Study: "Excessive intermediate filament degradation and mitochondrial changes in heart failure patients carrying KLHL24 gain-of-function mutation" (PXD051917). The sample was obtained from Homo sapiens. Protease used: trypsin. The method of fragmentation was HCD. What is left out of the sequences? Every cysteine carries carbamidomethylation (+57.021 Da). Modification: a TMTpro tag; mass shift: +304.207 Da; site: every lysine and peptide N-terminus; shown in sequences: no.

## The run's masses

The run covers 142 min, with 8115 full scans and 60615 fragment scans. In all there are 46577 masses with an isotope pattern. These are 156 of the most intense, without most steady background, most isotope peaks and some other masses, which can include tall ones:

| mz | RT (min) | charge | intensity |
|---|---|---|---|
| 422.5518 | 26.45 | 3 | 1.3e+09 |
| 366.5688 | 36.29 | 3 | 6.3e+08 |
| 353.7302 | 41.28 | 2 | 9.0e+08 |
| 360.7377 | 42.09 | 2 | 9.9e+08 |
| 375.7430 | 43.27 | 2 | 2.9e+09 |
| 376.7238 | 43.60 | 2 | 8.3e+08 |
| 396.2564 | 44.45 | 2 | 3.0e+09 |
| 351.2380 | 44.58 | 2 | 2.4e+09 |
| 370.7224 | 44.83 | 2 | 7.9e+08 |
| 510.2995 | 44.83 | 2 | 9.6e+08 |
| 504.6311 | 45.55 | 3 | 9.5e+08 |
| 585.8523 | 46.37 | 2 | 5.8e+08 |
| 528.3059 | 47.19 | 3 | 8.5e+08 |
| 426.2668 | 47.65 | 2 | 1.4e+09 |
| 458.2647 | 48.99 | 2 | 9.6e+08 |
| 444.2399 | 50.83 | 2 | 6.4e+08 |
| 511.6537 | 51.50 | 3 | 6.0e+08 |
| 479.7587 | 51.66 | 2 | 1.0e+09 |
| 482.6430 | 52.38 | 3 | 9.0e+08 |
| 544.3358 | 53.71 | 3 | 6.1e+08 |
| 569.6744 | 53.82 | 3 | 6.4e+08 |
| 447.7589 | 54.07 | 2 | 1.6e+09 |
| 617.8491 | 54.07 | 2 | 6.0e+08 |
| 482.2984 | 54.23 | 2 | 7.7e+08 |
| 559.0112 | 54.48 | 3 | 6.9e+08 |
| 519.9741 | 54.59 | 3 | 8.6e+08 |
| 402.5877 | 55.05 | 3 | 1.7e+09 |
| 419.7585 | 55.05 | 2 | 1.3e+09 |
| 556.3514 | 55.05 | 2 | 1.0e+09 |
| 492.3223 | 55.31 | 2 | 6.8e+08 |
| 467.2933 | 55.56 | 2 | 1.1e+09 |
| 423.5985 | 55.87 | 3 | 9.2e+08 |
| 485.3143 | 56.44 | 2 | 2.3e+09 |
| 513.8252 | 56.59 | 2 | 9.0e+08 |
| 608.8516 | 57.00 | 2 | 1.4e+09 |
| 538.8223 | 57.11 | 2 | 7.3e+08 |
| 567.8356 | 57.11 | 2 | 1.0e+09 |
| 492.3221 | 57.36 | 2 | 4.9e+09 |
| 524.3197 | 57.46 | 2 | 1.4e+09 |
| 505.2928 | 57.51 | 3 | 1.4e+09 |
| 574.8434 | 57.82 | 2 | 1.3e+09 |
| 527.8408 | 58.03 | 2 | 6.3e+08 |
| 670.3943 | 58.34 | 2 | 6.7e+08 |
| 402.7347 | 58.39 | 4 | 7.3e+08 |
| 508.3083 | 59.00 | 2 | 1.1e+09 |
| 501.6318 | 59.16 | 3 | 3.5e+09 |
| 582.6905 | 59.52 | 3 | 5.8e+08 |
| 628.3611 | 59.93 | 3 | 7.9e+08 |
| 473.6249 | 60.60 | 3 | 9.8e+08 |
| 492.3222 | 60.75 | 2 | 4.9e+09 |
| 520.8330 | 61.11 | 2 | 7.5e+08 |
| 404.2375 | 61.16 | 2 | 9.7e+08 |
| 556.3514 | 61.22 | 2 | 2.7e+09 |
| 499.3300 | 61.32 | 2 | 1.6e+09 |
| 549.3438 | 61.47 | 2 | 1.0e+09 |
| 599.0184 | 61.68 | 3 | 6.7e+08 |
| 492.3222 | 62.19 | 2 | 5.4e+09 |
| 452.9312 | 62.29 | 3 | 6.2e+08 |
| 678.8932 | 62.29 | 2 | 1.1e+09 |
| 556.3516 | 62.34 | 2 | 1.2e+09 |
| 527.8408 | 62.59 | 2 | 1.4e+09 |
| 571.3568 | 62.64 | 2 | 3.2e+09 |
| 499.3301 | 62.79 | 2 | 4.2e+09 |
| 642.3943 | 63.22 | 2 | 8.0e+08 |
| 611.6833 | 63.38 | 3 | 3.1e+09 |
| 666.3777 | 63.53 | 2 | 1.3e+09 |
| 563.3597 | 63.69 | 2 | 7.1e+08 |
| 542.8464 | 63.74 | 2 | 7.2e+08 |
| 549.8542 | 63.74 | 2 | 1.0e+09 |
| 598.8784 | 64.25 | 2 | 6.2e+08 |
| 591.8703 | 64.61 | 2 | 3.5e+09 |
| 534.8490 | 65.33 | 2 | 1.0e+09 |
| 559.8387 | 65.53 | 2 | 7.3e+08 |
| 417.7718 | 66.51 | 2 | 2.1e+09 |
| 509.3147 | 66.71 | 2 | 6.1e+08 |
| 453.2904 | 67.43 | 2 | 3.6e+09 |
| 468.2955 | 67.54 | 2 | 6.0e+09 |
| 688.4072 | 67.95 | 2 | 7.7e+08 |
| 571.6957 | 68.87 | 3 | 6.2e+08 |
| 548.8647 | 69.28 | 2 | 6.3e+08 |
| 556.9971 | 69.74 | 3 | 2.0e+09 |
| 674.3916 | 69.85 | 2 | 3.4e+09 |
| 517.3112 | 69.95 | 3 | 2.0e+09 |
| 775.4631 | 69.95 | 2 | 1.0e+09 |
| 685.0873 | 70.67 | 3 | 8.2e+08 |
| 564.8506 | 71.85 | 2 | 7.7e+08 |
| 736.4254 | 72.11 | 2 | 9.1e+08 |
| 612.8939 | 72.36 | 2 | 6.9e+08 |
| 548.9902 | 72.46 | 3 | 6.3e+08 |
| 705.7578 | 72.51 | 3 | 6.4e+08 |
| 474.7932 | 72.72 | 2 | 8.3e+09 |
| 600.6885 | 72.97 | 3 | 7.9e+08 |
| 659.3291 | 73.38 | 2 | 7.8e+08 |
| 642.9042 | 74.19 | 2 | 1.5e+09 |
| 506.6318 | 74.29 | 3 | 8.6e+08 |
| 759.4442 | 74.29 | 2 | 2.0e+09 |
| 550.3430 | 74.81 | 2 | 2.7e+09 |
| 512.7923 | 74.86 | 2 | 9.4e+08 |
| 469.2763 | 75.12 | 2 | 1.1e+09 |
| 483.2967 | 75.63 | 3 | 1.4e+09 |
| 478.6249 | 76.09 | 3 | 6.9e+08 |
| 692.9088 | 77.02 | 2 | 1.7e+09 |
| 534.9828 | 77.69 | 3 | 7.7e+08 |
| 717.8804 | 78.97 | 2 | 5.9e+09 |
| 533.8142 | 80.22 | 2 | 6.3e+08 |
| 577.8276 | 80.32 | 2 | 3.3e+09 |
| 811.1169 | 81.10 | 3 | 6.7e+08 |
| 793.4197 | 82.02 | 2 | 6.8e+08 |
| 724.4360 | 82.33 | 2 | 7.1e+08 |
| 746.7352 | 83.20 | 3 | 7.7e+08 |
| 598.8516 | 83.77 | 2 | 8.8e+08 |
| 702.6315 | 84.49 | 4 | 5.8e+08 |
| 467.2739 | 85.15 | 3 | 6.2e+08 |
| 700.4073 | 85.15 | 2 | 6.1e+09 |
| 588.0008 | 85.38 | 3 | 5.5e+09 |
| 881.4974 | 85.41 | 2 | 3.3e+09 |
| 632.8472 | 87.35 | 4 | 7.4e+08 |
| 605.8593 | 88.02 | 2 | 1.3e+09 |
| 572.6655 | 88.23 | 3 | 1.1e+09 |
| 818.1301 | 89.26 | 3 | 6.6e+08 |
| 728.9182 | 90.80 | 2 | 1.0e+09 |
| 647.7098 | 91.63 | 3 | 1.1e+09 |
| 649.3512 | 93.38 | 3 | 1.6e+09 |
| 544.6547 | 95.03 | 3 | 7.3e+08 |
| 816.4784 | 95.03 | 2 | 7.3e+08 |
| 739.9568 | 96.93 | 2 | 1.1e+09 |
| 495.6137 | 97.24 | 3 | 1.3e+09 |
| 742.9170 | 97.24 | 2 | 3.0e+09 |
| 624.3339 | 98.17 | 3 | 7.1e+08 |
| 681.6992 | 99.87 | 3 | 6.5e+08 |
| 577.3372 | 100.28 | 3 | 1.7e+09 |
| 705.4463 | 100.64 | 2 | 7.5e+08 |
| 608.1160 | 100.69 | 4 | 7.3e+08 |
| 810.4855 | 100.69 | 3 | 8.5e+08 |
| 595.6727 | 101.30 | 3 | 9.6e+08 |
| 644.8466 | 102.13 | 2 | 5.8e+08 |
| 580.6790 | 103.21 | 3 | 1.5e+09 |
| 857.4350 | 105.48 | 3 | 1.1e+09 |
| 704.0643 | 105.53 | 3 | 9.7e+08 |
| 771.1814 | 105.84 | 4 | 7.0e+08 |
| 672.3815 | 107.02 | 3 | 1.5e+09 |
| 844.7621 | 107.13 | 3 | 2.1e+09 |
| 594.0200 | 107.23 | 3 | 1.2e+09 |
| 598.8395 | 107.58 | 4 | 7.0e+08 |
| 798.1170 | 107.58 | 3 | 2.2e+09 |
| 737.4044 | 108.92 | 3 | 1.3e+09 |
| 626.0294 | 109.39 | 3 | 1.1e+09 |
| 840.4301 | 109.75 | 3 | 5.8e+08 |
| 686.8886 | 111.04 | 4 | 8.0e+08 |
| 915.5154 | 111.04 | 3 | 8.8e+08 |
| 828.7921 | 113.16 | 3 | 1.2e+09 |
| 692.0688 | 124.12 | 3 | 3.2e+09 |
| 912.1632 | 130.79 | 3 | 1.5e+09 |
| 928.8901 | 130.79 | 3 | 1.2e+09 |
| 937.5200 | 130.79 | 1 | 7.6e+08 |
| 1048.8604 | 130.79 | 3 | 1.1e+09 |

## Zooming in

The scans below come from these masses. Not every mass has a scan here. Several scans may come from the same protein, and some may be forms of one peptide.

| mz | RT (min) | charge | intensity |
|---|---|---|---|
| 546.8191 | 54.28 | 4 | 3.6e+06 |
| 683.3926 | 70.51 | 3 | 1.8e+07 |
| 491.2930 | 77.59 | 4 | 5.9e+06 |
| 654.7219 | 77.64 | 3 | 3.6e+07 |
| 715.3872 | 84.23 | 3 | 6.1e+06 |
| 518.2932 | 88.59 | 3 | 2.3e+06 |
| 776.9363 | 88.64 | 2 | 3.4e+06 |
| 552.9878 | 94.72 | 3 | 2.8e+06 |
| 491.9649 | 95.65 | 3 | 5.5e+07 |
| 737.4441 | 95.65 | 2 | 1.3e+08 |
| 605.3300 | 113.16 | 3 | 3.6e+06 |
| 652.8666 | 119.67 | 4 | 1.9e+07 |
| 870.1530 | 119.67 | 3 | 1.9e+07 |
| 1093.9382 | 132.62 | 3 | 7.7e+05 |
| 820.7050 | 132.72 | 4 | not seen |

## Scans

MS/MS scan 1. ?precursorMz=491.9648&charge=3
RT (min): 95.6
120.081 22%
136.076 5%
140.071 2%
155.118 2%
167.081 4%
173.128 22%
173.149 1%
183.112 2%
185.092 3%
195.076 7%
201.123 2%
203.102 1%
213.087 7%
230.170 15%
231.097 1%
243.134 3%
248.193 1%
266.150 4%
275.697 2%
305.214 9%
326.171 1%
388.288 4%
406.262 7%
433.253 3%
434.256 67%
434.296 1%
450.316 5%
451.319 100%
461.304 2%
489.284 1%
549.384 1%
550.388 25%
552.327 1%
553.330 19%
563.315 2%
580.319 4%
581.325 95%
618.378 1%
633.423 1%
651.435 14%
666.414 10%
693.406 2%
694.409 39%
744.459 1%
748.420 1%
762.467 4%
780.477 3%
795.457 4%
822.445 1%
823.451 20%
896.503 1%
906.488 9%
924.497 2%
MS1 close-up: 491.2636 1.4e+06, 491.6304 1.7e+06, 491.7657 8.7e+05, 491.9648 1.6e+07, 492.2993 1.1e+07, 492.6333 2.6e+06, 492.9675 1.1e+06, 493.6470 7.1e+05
Peptide call: EFLETVK - firm, 99%
Protein: Core histone macro-H2A.2 (MACROH2A2, Q9P0M6)
Marked peaks:
imm(F) 120.081
internal-TV-CO 173.128
internal-TV-H2O 183.112
internal-TV 201.123
internal-ET-CO 203.102
internal-ET-H2O 213.087
internal-ET 231.097
internal-LE 243.134
y2++ 275.697
cleaved tag 305.214
a1 406.262
b1 434.256
y1-NH3 434.296
y1 451.319
y2 550.388
a2 553.330
b2-H2O 563.315
b2 581.325
y3-H2O 633.423
y3 651.435
a3 666.414
b3 694.409
y4-H2O 762.467
y4 780.477
a4 795.457
b4 823.451
a5 896.503
b5-H2O 906.488
b5 924.497

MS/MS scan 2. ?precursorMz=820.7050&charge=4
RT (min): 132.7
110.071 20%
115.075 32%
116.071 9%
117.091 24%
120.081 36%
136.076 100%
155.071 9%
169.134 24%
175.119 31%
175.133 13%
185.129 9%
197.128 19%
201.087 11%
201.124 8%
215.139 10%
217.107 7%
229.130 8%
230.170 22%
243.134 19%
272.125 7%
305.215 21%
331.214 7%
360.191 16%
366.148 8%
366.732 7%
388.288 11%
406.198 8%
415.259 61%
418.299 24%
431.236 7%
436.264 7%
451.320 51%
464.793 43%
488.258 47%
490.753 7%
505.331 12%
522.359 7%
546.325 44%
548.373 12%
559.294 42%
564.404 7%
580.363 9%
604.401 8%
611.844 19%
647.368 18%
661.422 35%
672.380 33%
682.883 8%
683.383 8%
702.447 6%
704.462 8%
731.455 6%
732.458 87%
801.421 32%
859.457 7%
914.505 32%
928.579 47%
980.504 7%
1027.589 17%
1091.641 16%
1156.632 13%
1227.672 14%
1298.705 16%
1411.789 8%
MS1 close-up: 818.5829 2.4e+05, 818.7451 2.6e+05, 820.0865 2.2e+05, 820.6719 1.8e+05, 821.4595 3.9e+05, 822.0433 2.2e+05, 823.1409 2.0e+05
Peptide call: ISVGAPVYMAAVIEYLAAEILELAGNAAR - firm, 99%
Protein: Core histone macro-H2A.2 (MACROH2A2, Q9P0M6)
Marked peaks:
imm(Y) 136.076
internal-PV-CO 169.134
y1 175.119
internal-LA 185.129
internal-PV 197.128
internal-AE 201.087
internal-IE-CO 215.139
y2-NH3 229.130
internal-IE 243.134
internal-AAE 272.125
cleaved tag 305.215
internal-PVY 360.191
internal-YMA 366.148
internal-IEY 406.198
b1 418.299
y4 431.236
y5 488.258
b2 505.331
y6 559.294
b3 604.401
b4 661.422
y7 672.380
a5 704.462
b5 732.458
y8 801.421
y9 914.505
b7 928.579
y10 1027.589
b8 1091.641
y11 1156.632
y12 1227.672
y13 1298.705
y14 1411.789

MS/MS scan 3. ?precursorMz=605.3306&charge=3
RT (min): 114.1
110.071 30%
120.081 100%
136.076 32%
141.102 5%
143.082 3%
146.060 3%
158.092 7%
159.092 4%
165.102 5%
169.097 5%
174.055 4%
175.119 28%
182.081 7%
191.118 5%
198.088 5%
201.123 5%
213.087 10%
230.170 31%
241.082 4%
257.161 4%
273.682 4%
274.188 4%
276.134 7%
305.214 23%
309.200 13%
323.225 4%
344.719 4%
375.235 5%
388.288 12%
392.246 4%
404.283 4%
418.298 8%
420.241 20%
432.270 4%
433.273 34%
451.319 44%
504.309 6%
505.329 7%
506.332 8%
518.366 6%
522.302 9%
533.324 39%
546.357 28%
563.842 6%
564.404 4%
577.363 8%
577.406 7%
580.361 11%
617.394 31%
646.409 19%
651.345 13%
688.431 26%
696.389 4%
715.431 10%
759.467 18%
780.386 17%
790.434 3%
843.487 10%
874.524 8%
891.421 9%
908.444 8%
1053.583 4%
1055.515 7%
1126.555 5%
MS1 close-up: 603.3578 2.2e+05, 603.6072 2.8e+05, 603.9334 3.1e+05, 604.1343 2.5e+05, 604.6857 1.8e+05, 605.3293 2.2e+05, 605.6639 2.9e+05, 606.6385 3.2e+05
Peptide call: QLAAAFQEEFTVR - firm, 99%
Protein: RNA-binding protein FXR2 (FXR2, P51116)
Marked peaks:
imm(F) 120.081
internal-AA 143.082
y1-NH3 158.092
y1 175.119
internal-TV 201.123
y2-NH3 257.161
y2 274.188
internal-FQ 276.134
cleaved tag 305.214
y3 375.235
b1 433.273
a2 518.366
y4 522.302
b2 546.357
b3 617.394
y5 651.345
b4 688.431
b5 759.467
y6 780.386
y7-NH3 891.421
y7 908.444
y8 1055.515
y9 1126.555

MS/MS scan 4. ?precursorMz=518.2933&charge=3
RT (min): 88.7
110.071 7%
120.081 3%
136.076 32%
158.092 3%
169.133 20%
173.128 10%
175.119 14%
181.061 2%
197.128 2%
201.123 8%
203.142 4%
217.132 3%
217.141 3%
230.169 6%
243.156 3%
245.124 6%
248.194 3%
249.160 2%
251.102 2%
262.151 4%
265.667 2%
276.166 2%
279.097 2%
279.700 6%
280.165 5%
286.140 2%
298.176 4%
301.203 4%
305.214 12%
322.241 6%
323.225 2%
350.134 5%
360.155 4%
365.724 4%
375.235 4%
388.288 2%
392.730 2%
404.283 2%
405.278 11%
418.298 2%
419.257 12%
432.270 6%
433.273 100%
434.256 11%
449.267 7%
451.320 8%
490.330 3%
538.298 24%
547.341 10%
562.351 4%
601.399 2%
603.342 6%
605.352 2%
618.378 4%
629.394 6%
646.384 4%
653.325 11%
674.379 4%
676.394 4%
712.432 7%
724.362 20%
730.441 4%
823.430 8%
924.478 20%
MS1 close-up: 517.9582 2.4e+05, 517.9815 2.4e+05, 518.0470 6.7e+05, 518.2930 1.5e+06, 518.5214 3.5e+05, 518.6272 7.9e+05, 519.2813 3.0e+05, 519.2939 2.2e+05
Peptide call: QPVTVADYISR - firm, 99%
Protein: RNA-binding protein FXR2 (FXR2, P51116)
Marked peaks:
imm(Y) 136.076
y1-NH3 158.092
internal-PV-CO 169.133
internal-VT-CO 173.128
y1 175.119
internal-PV 197.128
internal-VT 201.123
y2-NH3 245.124
internal-DY-CO 251.102
y2 262.151
internal-DY 279.097
internal-PVT-H2O 280.165
internal-VAD 286.140
internal-PVT 298.176
cleaved tag 305.214
internal-ADY 350.134
y3 375.235
a1 405.278
b1 433.273
y4 538.298
a3 601.399
b3 629.394
y5 653.325
b4-H2O 712.432
y6 724.362
b4 730.441
y7 823.430
y8 924.478

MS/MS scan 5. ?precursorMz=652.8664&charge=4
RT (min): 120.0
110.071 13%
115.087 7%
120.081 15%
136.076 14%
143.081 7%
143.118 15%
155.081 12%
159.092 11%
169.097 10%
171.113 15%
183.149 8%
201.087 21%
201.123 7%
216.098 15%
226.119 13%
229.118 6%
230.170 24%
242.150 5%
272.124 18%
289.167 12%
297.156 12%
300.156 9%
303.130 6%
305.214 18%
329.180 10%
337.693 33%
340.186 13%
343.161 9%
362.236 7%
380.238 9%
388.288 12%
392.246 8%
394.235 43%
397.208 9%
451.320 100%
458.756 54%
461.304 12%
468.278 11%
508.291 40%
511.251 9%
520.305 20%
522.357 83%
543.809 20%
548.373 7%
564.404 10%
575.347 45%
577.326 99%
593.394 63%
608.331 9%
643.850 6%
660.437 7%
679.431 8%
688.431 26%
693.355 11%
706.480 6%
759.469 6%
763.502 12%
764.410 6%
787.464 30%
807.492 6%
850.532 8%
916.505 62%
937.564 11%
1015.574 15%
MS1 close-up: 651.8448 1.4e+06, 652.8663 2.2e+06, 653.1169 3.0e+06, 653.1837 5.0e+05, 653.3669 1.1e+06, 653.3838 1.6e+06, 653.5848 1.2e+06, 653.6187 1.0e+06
Peptide call: SQGPLEVAEAAVSQSSGLAAK - firm, 99%
Protein: Core histone macro-H2A.2 (MACROH2A2, Q9P0M6)
Marked peaks:
internal-AA-CO 115.087
internal-AA 143.081
internal-VA-CO 143.118
internal-GP 155.081
internal-VA 171.113
internal-AE 201.087
internal-EV-CO 201.123
internal-SQ 216.098
internal-EV 229.118
internal-AAV 242.150
internal-AEA 272.124
internal-EVA 300.156
internal-SQS 303.130
cleaved tag 305.214
internal-AAVS 329.180
internal-PLE 340.186
internal-AEAA 343.161
b1 392.246
internal-GPLE 397.208
y1 451.320
b2 520.305
y2 522.357
b3 577.326
y3 593.394
y4 706.480
a5 759.469
y5 763.502
b5 787.464
y6 850.532
b6 916.505
y7 937.564
b7 1015.574

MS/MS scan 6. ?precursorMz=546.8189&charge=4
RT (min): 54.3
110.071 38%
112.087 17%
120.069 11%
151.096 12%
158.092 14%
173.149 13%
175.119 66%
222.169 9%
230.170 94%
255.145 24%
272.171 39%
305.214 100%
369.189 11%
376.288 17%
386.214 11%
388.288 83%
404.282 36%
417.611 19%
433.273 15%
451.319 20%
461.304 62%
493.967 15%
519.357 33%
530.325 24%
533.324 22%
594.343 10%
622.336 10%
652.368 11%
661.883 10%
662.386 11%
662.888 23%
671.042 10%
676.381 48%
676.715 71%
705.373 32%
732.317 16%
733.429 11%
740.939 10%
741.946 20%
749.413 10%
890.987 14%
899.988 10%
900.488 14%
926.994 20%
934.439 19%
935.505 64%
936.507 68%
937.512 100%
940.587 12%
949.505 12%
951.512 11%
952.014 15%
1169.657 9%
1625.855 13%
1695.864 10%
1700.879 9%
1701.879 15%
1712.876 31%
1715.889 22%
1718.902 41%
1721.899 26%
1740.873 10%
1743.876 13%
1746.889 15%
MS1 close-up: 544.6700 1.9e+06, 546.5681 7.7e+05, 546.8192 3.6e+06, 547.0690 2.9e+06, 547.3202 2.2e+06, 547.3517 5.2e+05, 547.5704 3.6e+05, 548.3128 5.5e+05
Peptide call: VEGDNDKKNPR - firm, 99%
Protein: RNA-binding protein FXR2 (FXR2, P51116)
Marked peaks:
imm(R-NH3) 112.087
y1-NH3 158.092
y1 175.119
y2-NH3 255.145
y2 272.171
cleaved tag 305.214
y3-NH3 369.189
a1 376.288
y3 386.214
b1 404.282
y5+++ 417.611
y7+++ 493.967
b2 533.324
b4 705.373
y10++ 890.987
b6 934.439

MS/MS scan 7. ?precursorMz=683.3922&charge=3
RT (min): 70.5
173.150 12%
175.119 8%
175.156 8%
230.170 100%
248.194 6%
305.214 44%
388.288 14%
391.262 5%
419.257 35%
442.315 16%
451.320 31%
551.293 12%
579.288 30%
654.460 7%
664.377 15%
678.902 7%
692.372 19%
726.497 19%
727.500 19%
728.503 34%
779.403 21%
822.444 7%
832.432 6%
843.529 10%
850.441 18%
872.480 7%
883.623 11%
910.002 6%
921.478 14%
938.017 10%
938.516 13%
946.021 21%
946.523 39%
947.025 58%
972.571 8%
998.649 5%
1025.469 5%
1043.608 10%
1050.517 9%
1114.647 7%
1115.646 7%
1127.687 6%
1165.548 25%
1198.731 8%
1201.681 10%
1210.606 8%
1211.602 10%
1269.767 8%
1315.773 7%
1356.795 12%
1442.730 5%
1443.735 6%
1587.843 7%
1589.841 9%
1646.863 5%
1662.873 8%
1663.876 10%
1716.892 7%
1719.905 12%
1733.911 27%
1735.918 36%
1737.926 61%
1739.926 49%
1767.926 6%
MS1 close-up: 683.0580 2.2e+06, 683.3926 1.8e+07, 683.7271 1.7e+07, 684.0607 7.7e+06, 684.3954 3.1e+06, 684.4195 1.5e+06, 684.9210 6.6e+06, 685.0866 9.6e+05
Peptide call: NCLSAAEDKK - firm, 99%
Protein: Core histone macro-H2A.2 (MACROH2A2, Q9P0M6)
Marked peaks:
cleaved tag 305.214
a1 391.262
b1 419.257
y2++ 442.315
y1 451.320
a2 551.293
b2 579.288
a3 664.377
y7++ 678.902
b3 692.372
b4 779.403
a5 822.444
b5-H2O 832.432
b5 850.441
y2 883.623
b6 921.478
y3 998.649
b7 1050.517
y4 1127.687
b8 1165.548
y5 1198.731
y6 1269.767
y7 1356.795

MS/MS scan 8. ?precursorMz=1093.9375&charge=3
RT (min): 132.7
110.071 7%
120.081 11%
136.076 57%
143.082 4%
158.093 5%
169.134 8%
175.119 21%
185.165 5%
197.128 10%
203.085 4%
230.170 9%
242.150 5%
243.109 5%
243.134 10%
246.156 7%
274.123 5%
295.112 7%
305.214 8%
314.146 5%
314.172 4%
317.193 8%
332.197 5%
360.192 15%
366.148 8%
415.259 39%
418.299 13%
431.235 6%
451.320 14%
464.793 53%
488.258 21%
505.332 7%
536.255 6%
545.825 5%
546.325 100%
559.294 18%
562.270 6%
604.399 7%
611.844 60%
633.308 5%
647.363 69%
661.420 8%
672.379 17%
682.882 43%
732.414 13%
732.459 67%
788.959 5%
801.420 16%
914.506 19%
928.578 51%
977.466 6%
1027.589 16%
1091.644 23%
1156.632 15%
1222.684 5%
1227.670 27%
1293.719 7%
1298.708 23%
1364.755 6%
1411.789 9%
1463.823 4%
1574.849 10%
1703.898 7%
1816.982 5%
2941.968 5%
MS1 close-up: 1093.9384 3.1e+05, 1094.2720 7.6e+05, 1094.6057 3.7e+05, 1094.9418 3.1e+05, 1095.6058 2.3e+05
The same neutral mass as scan 2, in a different charge state and at about the same time. Recurring here: scan 2's y7, y8, y9, y10, y11, y12, y13 and y14.
Peptide call: ISVGAPVYMAAVIEYLAAEILELAGNAAR - firm, 99%
Protein: Core histone macro-H2A.2 (MACROH2A2, Q9P0M6)
Marked peaks:
imm(Y) 136.076
internal-AA 143.082
y1-NH3 158.093
internal-PV-CO 169.134
y1 175.119
internal-PV 197.128
internal-MA 203.085
internal-AAV 242.150
internal-AGN 243.109
internal-IE 243.134
y2 246.156
internal-MAA 274.123
internal-YM 295.112
cleaved tag 305.214
internal-AGNA 314.146
internal-AEI 314.172
y3 317.193
internal-PVY 360.192
internal-YMA 366.148
b1 418.299
y4 431.235
y5 488.258
b2 505.332
y6 559.294
internal-PVYMA 562.270
b3 604.399
internal-PVYMAA 633.308
b4 661.420
y7 672.379
b5 732.459
y8 801.420
y9 914.506
b7 928.578
y10 1027.589
b8 1091.644
y11 1156.632
b9 1222.684
y12 1227.670
b10 1293.719
y13 1298.708
b11 1364.755
y14 1411.789
b12 1463.823
y15 1574.849
y16 1703.898
y17 1816.982

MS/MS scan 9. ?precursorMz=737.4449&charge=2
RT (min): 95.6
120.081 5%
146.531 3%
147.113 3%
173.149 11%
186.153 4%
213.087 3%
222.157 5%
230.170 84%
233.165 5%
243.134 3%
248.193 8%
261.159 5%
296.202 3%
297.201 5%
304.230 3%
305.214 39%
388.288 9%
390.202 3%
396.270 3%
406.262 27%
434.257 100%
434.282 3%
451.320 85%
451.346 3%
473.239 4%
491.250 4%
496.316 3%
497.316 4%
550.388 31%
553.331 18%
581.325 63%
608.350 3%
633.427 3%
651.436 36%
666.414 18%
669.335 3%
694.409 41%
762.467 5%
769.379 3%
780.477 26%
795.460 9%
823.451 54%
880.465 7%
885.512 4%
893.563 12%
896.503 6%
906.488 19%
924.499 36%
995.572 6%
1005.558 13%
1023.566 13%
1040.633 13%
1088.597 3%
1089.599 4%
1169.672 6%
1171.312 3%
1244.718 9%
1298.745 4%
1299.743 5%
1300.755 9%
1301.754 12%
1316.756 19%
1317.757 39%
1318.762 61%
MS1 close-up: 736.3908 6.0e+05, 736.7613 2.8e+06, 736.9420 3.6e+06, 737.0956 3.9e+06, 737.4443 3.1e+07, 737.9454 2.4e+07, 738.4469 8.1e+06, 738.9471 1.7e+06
The same neutral mass as scan 1, in a different charge state and at about the same time. Shared peaks include scan 1's b2, b3, b4, b5, y1, y2, y3 and y4.
Peptide call: EFLETVK - firm, 99%
Protein: Core histone macro-H2A.2 (MACROH2A2, Q9P0M6)
Marked peaks:
imm(F) 120.081
internal-FL-CO 233.165
internal-LE 243.134
internal-FL 261.159
cleaved tag 305.214
internal-FLE 390.202
a1 406.262
b1 434.257
y1 451.320
internal-FLET 491.250
y2 550.388
a2 553.331
b2 581.325
y3-H2O 633.427
y3 651.436
a3 666.414
b3 694.409
y4-H2O 762.467
y4 780.477
a4 795.460
b4 823.451
y5 893.563
a5 896.503
b5-H2O 906.488
b5 924.499
a6 995.572
b6-H2O 1005.558
b6 1023.566
y6 1040.633

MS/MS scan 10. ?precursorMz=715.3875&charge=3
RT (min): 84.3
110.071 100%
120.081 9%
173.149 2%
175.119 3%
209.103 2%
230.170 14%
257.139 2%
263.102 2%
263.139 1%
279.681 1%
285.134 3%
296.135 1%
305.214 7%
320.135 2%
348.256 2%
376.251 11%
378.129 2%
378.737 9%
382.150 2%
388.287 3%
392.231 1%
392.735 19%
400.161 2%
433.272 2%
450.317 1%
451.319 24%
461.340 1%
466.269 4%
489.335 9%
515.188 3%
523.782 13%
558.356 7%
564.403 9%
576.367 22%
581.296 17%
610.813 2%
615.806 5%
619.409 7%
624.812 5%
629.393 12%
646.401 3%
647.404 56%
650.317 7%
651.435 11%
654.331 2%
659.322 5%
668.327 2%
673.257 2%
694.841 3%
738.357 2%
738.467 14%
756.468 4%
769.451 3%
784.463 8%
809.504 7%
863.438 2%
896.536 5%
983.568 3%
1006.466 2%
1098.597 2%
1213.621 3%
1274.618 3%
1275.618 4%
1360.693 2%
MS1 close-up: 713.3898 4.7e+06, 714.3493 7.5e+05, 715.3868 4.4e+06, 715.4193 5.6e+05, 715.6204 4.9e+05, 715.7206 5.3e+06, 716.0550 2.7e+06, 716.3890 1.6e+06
Peptide call: AISAHFDDSSASSLK - firm, 99%
Protein: Core histone macro-H2A.2 (MACROH2A2, Q9P0M6)
Marked peaks:
imm(H) 110.071
imm(F) 120.081
internal-AH 209.103
internal-HF-CO 257.139
internal-FD 263.102
internal-HF 285.134
internal-SAH 296.135
cleaved tag 305.214
a1 348.256
b1 376.251
internal-FDD 378.129
b5++ 392.735
internal-HFD 400.161
y1 451.319
a2 461.340
b6++ 466.269
b2 489.335
internal-HFDD 515.188
b7++ 523.782
b3-H2O 558.356
y2 564.403
b3 576.367
b8++ 581.296
b9-H2O++ 615.806
a4 619.409
b9++ 624.812
b4-H2O 629.393
b4 647.404
y3 651.435
b10-H2O++ 659.322
b10++ 668.327
b11-H2O++ 694.841
b12-H2O++ 738.357
y4 738.467
a5 756.468
b5 784.463
y5 809.504
y6 896.536
y7 983.568
y8 1098.597
y9 1213.621
y10 1360.693

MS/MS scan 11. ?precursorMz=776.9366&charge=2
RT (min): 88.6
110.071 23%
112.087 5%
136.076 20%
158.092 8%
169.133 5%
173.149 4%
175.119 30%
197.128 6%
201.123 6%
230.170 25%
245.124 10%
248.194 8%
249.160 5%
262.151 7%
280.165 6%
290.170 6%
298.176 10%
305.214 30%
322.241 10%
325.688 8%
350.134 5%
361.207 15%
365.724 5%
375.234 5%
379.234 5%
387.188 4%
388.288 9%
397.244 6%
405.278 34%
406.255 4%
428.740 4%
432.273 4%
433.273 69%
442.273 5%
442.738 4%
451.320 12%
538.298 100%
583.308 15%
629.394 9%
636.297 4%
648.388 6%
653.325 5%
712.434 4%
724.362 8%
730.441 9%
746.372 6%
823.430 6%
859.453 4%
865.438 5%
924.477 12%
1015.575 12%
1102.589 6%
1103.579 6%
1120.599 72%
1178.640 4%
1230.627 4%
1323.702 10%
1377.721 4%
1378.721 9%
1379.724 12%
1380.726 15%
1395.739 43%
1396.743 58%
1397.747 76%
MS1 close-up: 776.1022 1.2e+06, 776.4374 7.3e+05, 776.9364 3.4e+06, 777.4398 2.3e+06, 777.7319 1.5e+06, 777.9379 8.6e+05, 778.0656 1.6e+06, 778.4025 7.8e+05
The same neutral mass as scan 4, at another charge and at about the same time. Shared peaks include scan 4's y1, y2, y3, y4, y5, y6, y7 and y8.
Peptide call: QPVTVADYISR - firm, 99%
Protein: RNA-binding protein FXR2 (FXR2, P51116)
Marked peaks:
imm(R-NH3) 112.087
imm(Y) 136.076
y1-NH3 158.092
internal-PV-CO 169.133
y1 175.119
internal-PV 197.128
internal-VT 201.123
y2-NH3 245.124
y2 262.151
internal-PVT-H2O 280.165
internal-PVT 298.176
cleaved tag 305.214
internal-ADY 350.134
y3 375.234
internal-TVAD 387.188
internal-PVTV 397.244
a1 405.278
b1 433.273
y4 538.298
internal-PVTVAD 583.308
b3 629.394
y5-NH3 636.297
y5 653.325
b4-H2O 712.434
y6 724.362
b4 730.441
y7 823.430
y8 924.477
b7 1015.575
y10-H2O 1102.589
y10-NH3 1103.579
y10 1120.599
b8 1178.640

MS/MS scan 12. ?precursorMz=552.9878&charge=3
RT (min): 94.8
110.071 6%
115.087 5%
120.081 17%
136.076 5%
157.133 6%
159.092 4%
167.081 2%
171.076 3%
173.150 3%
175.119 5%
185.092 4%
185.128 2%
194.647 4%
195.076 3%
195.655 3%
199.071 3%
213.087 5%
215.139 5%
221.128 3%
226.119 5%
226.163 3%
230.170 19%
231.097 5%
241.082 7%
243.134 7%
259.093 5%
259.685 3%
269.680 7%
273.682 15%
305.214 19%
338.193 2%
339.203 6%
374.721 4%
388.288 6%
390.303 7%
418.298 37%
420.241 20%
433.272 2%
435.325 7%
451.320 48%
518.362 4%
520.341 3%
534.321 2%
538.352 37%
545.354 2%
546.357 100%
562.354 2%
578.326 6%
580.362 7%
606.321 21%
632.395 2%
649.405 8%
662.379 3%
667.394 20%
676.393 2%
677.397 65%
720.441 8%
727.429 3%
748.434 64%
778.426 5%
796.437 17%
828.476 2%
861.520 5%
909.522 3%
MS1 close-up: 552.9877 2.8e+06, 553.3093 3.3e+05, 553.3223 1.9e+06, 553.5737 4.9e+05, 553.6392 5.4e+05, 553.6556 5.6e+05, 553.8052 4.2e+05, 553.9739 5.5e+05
Peptide call: LQMAIEESK - firm, 99%
Protein: Epsin-1 (EPN1, Q9Y6I3)
Marked peaks:
internal-AI-CO 157.133
internal-AI 185.128
internal-IE-CO 215.139
y1++ 226.163
internal-EE-CO 231.097
internal-EE-H2O 241.082
internal-IE 243.134
internal-EE 259.093
y2++ 269.680
cleaved tag 305.214
a1 390.303
b1 418.298
y1 451.320
a2 518.362
y2-H2O 520.341
y2 538.352
b2 546.357
a3 649.405
y3 667.394
b3 677.397
a4 720.441
b4 748.434
y4-H2O 778.426
y4 796.437
b5 861.520
y5 909.522

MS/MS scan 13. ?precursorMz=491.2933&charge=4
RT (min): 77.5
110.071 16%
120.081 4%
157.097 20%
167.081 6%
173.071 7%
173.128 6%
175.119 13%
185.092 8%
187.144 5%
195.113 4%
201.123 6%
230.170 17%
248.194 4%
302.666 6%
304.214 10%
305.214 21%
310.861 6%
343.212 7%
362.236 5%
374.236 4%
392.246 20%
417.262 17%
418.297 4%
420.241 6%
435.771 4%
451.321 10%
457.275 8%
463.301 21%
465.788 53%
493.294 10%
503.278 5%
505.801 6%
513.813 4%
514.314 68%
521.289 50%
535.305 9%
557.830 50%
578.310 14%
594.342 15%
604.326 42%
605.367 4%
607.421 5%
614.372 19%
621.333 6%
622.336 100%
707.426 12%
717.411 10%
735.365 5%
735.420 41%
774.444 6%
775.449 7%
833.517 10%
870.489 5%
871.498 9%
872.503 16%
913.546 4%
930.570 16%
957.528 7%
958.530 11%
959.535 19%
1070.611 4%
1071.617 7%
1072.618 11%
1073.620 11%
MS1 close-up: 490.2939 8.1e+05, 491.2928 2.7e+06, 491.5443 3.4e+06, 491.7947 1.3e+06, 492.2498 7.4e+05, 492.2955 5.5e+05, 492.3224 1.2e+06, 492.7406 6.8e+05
Peptide call: SETILSPPPEKR - firm, 99%
Protein: Core histone macro-H2A.2 (MACROH2A2, Q9P0M6)
Marked peaks:
internal-SP-CO 157.097
internal-SP-H2O 167.081
internal-LS-CO 173.128
y1 175.119
internal-SP 185.092
internal-PP 195.113
internal-LS 201.123
y2++ 304.214
cleaved tag 305.214
y5+++ 310.861
y6+++ 343.212
b1 392.246
y4++ 417.262
y5-NH3++ 457.275
y5++ 465.788
a2 493.294
b2-H2O 503.278
y6-NH3++ 505.801
y6++ 514.314
b2 521.289
y7++ 557.830
a3 594.342
b3-H2O 604.326
y8-H2O++ 605.367
y2 607.421
y8++ 614.372
b3 622.336
a4 707.426
b4-H2O 717.411
b4 735.420
y4 833.517
y5-NH3 913.546
y5 930.570

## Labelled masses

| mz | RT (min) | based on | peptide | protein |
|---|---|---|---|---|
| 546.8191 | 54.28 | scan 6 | VEGDNDKKNPR | FXR2 |
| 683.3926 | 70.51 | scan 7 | NCLSAAEDKK | MACROH2A2 |
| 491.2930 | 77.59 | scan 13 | SETILSPPPEKR | MACROH2A2 |
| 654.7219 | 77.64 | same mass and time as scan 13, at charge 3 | SETILSPPPEKR | MACROH2A2 |
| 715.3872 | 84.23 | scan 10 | AISAHFDDSSASSLK | MACROH2A2 |
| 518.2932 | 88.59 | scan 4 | QPVTVADYISR | FXR2 |
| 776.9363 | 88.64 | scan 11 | QPVTVADYISR | FXR2 |
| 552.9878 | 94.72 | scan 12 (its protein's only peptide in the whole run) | LQMAIEESK | EPN1 (rests on one peptide) |
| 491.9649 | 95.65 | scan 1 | EFLETVK | MACROH2A2 |
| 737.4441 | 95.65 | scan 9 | EFLETVK | MACROH2A2 |
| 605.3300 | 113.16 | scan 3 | QLAAAFQEEFTVR | FXR2 |
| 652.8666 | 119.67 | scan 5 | SQGPLEVAEAAVSQSSGLAAK | MACROH2A2 |
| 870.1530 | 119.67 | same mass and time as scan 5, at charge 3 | SQGPLEVAEAAVSQSSGLAAK | MACROH2A2 |
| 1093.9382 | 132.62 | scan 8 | ISVGAPVYMAAVIEYLAAEILELAGNAAR | MACROH2A2 |
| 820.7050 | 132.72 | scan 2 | ISVGAPVYMAAVIEYLAAEILELAGNAAR | MACROH2A2 |

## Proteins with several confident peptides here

- Scans 1, 2, 5, 7, 8, 9, 10 and 13: 6 peptides of Core histone macro-H2A.2 (MACROH2A2, Q9P0M6). These scans cover residues 41-69, 124-135, 240-246, 251-271, 296-305 and 333-347 of its 372 residues.
- Scans 3, 4, 6 and 11: 3 peptides of RNA-binding protein FXR2 (FXR2, P51116). These scans cover residues 224-236, 328-338 and 607-617 of its 673 residues.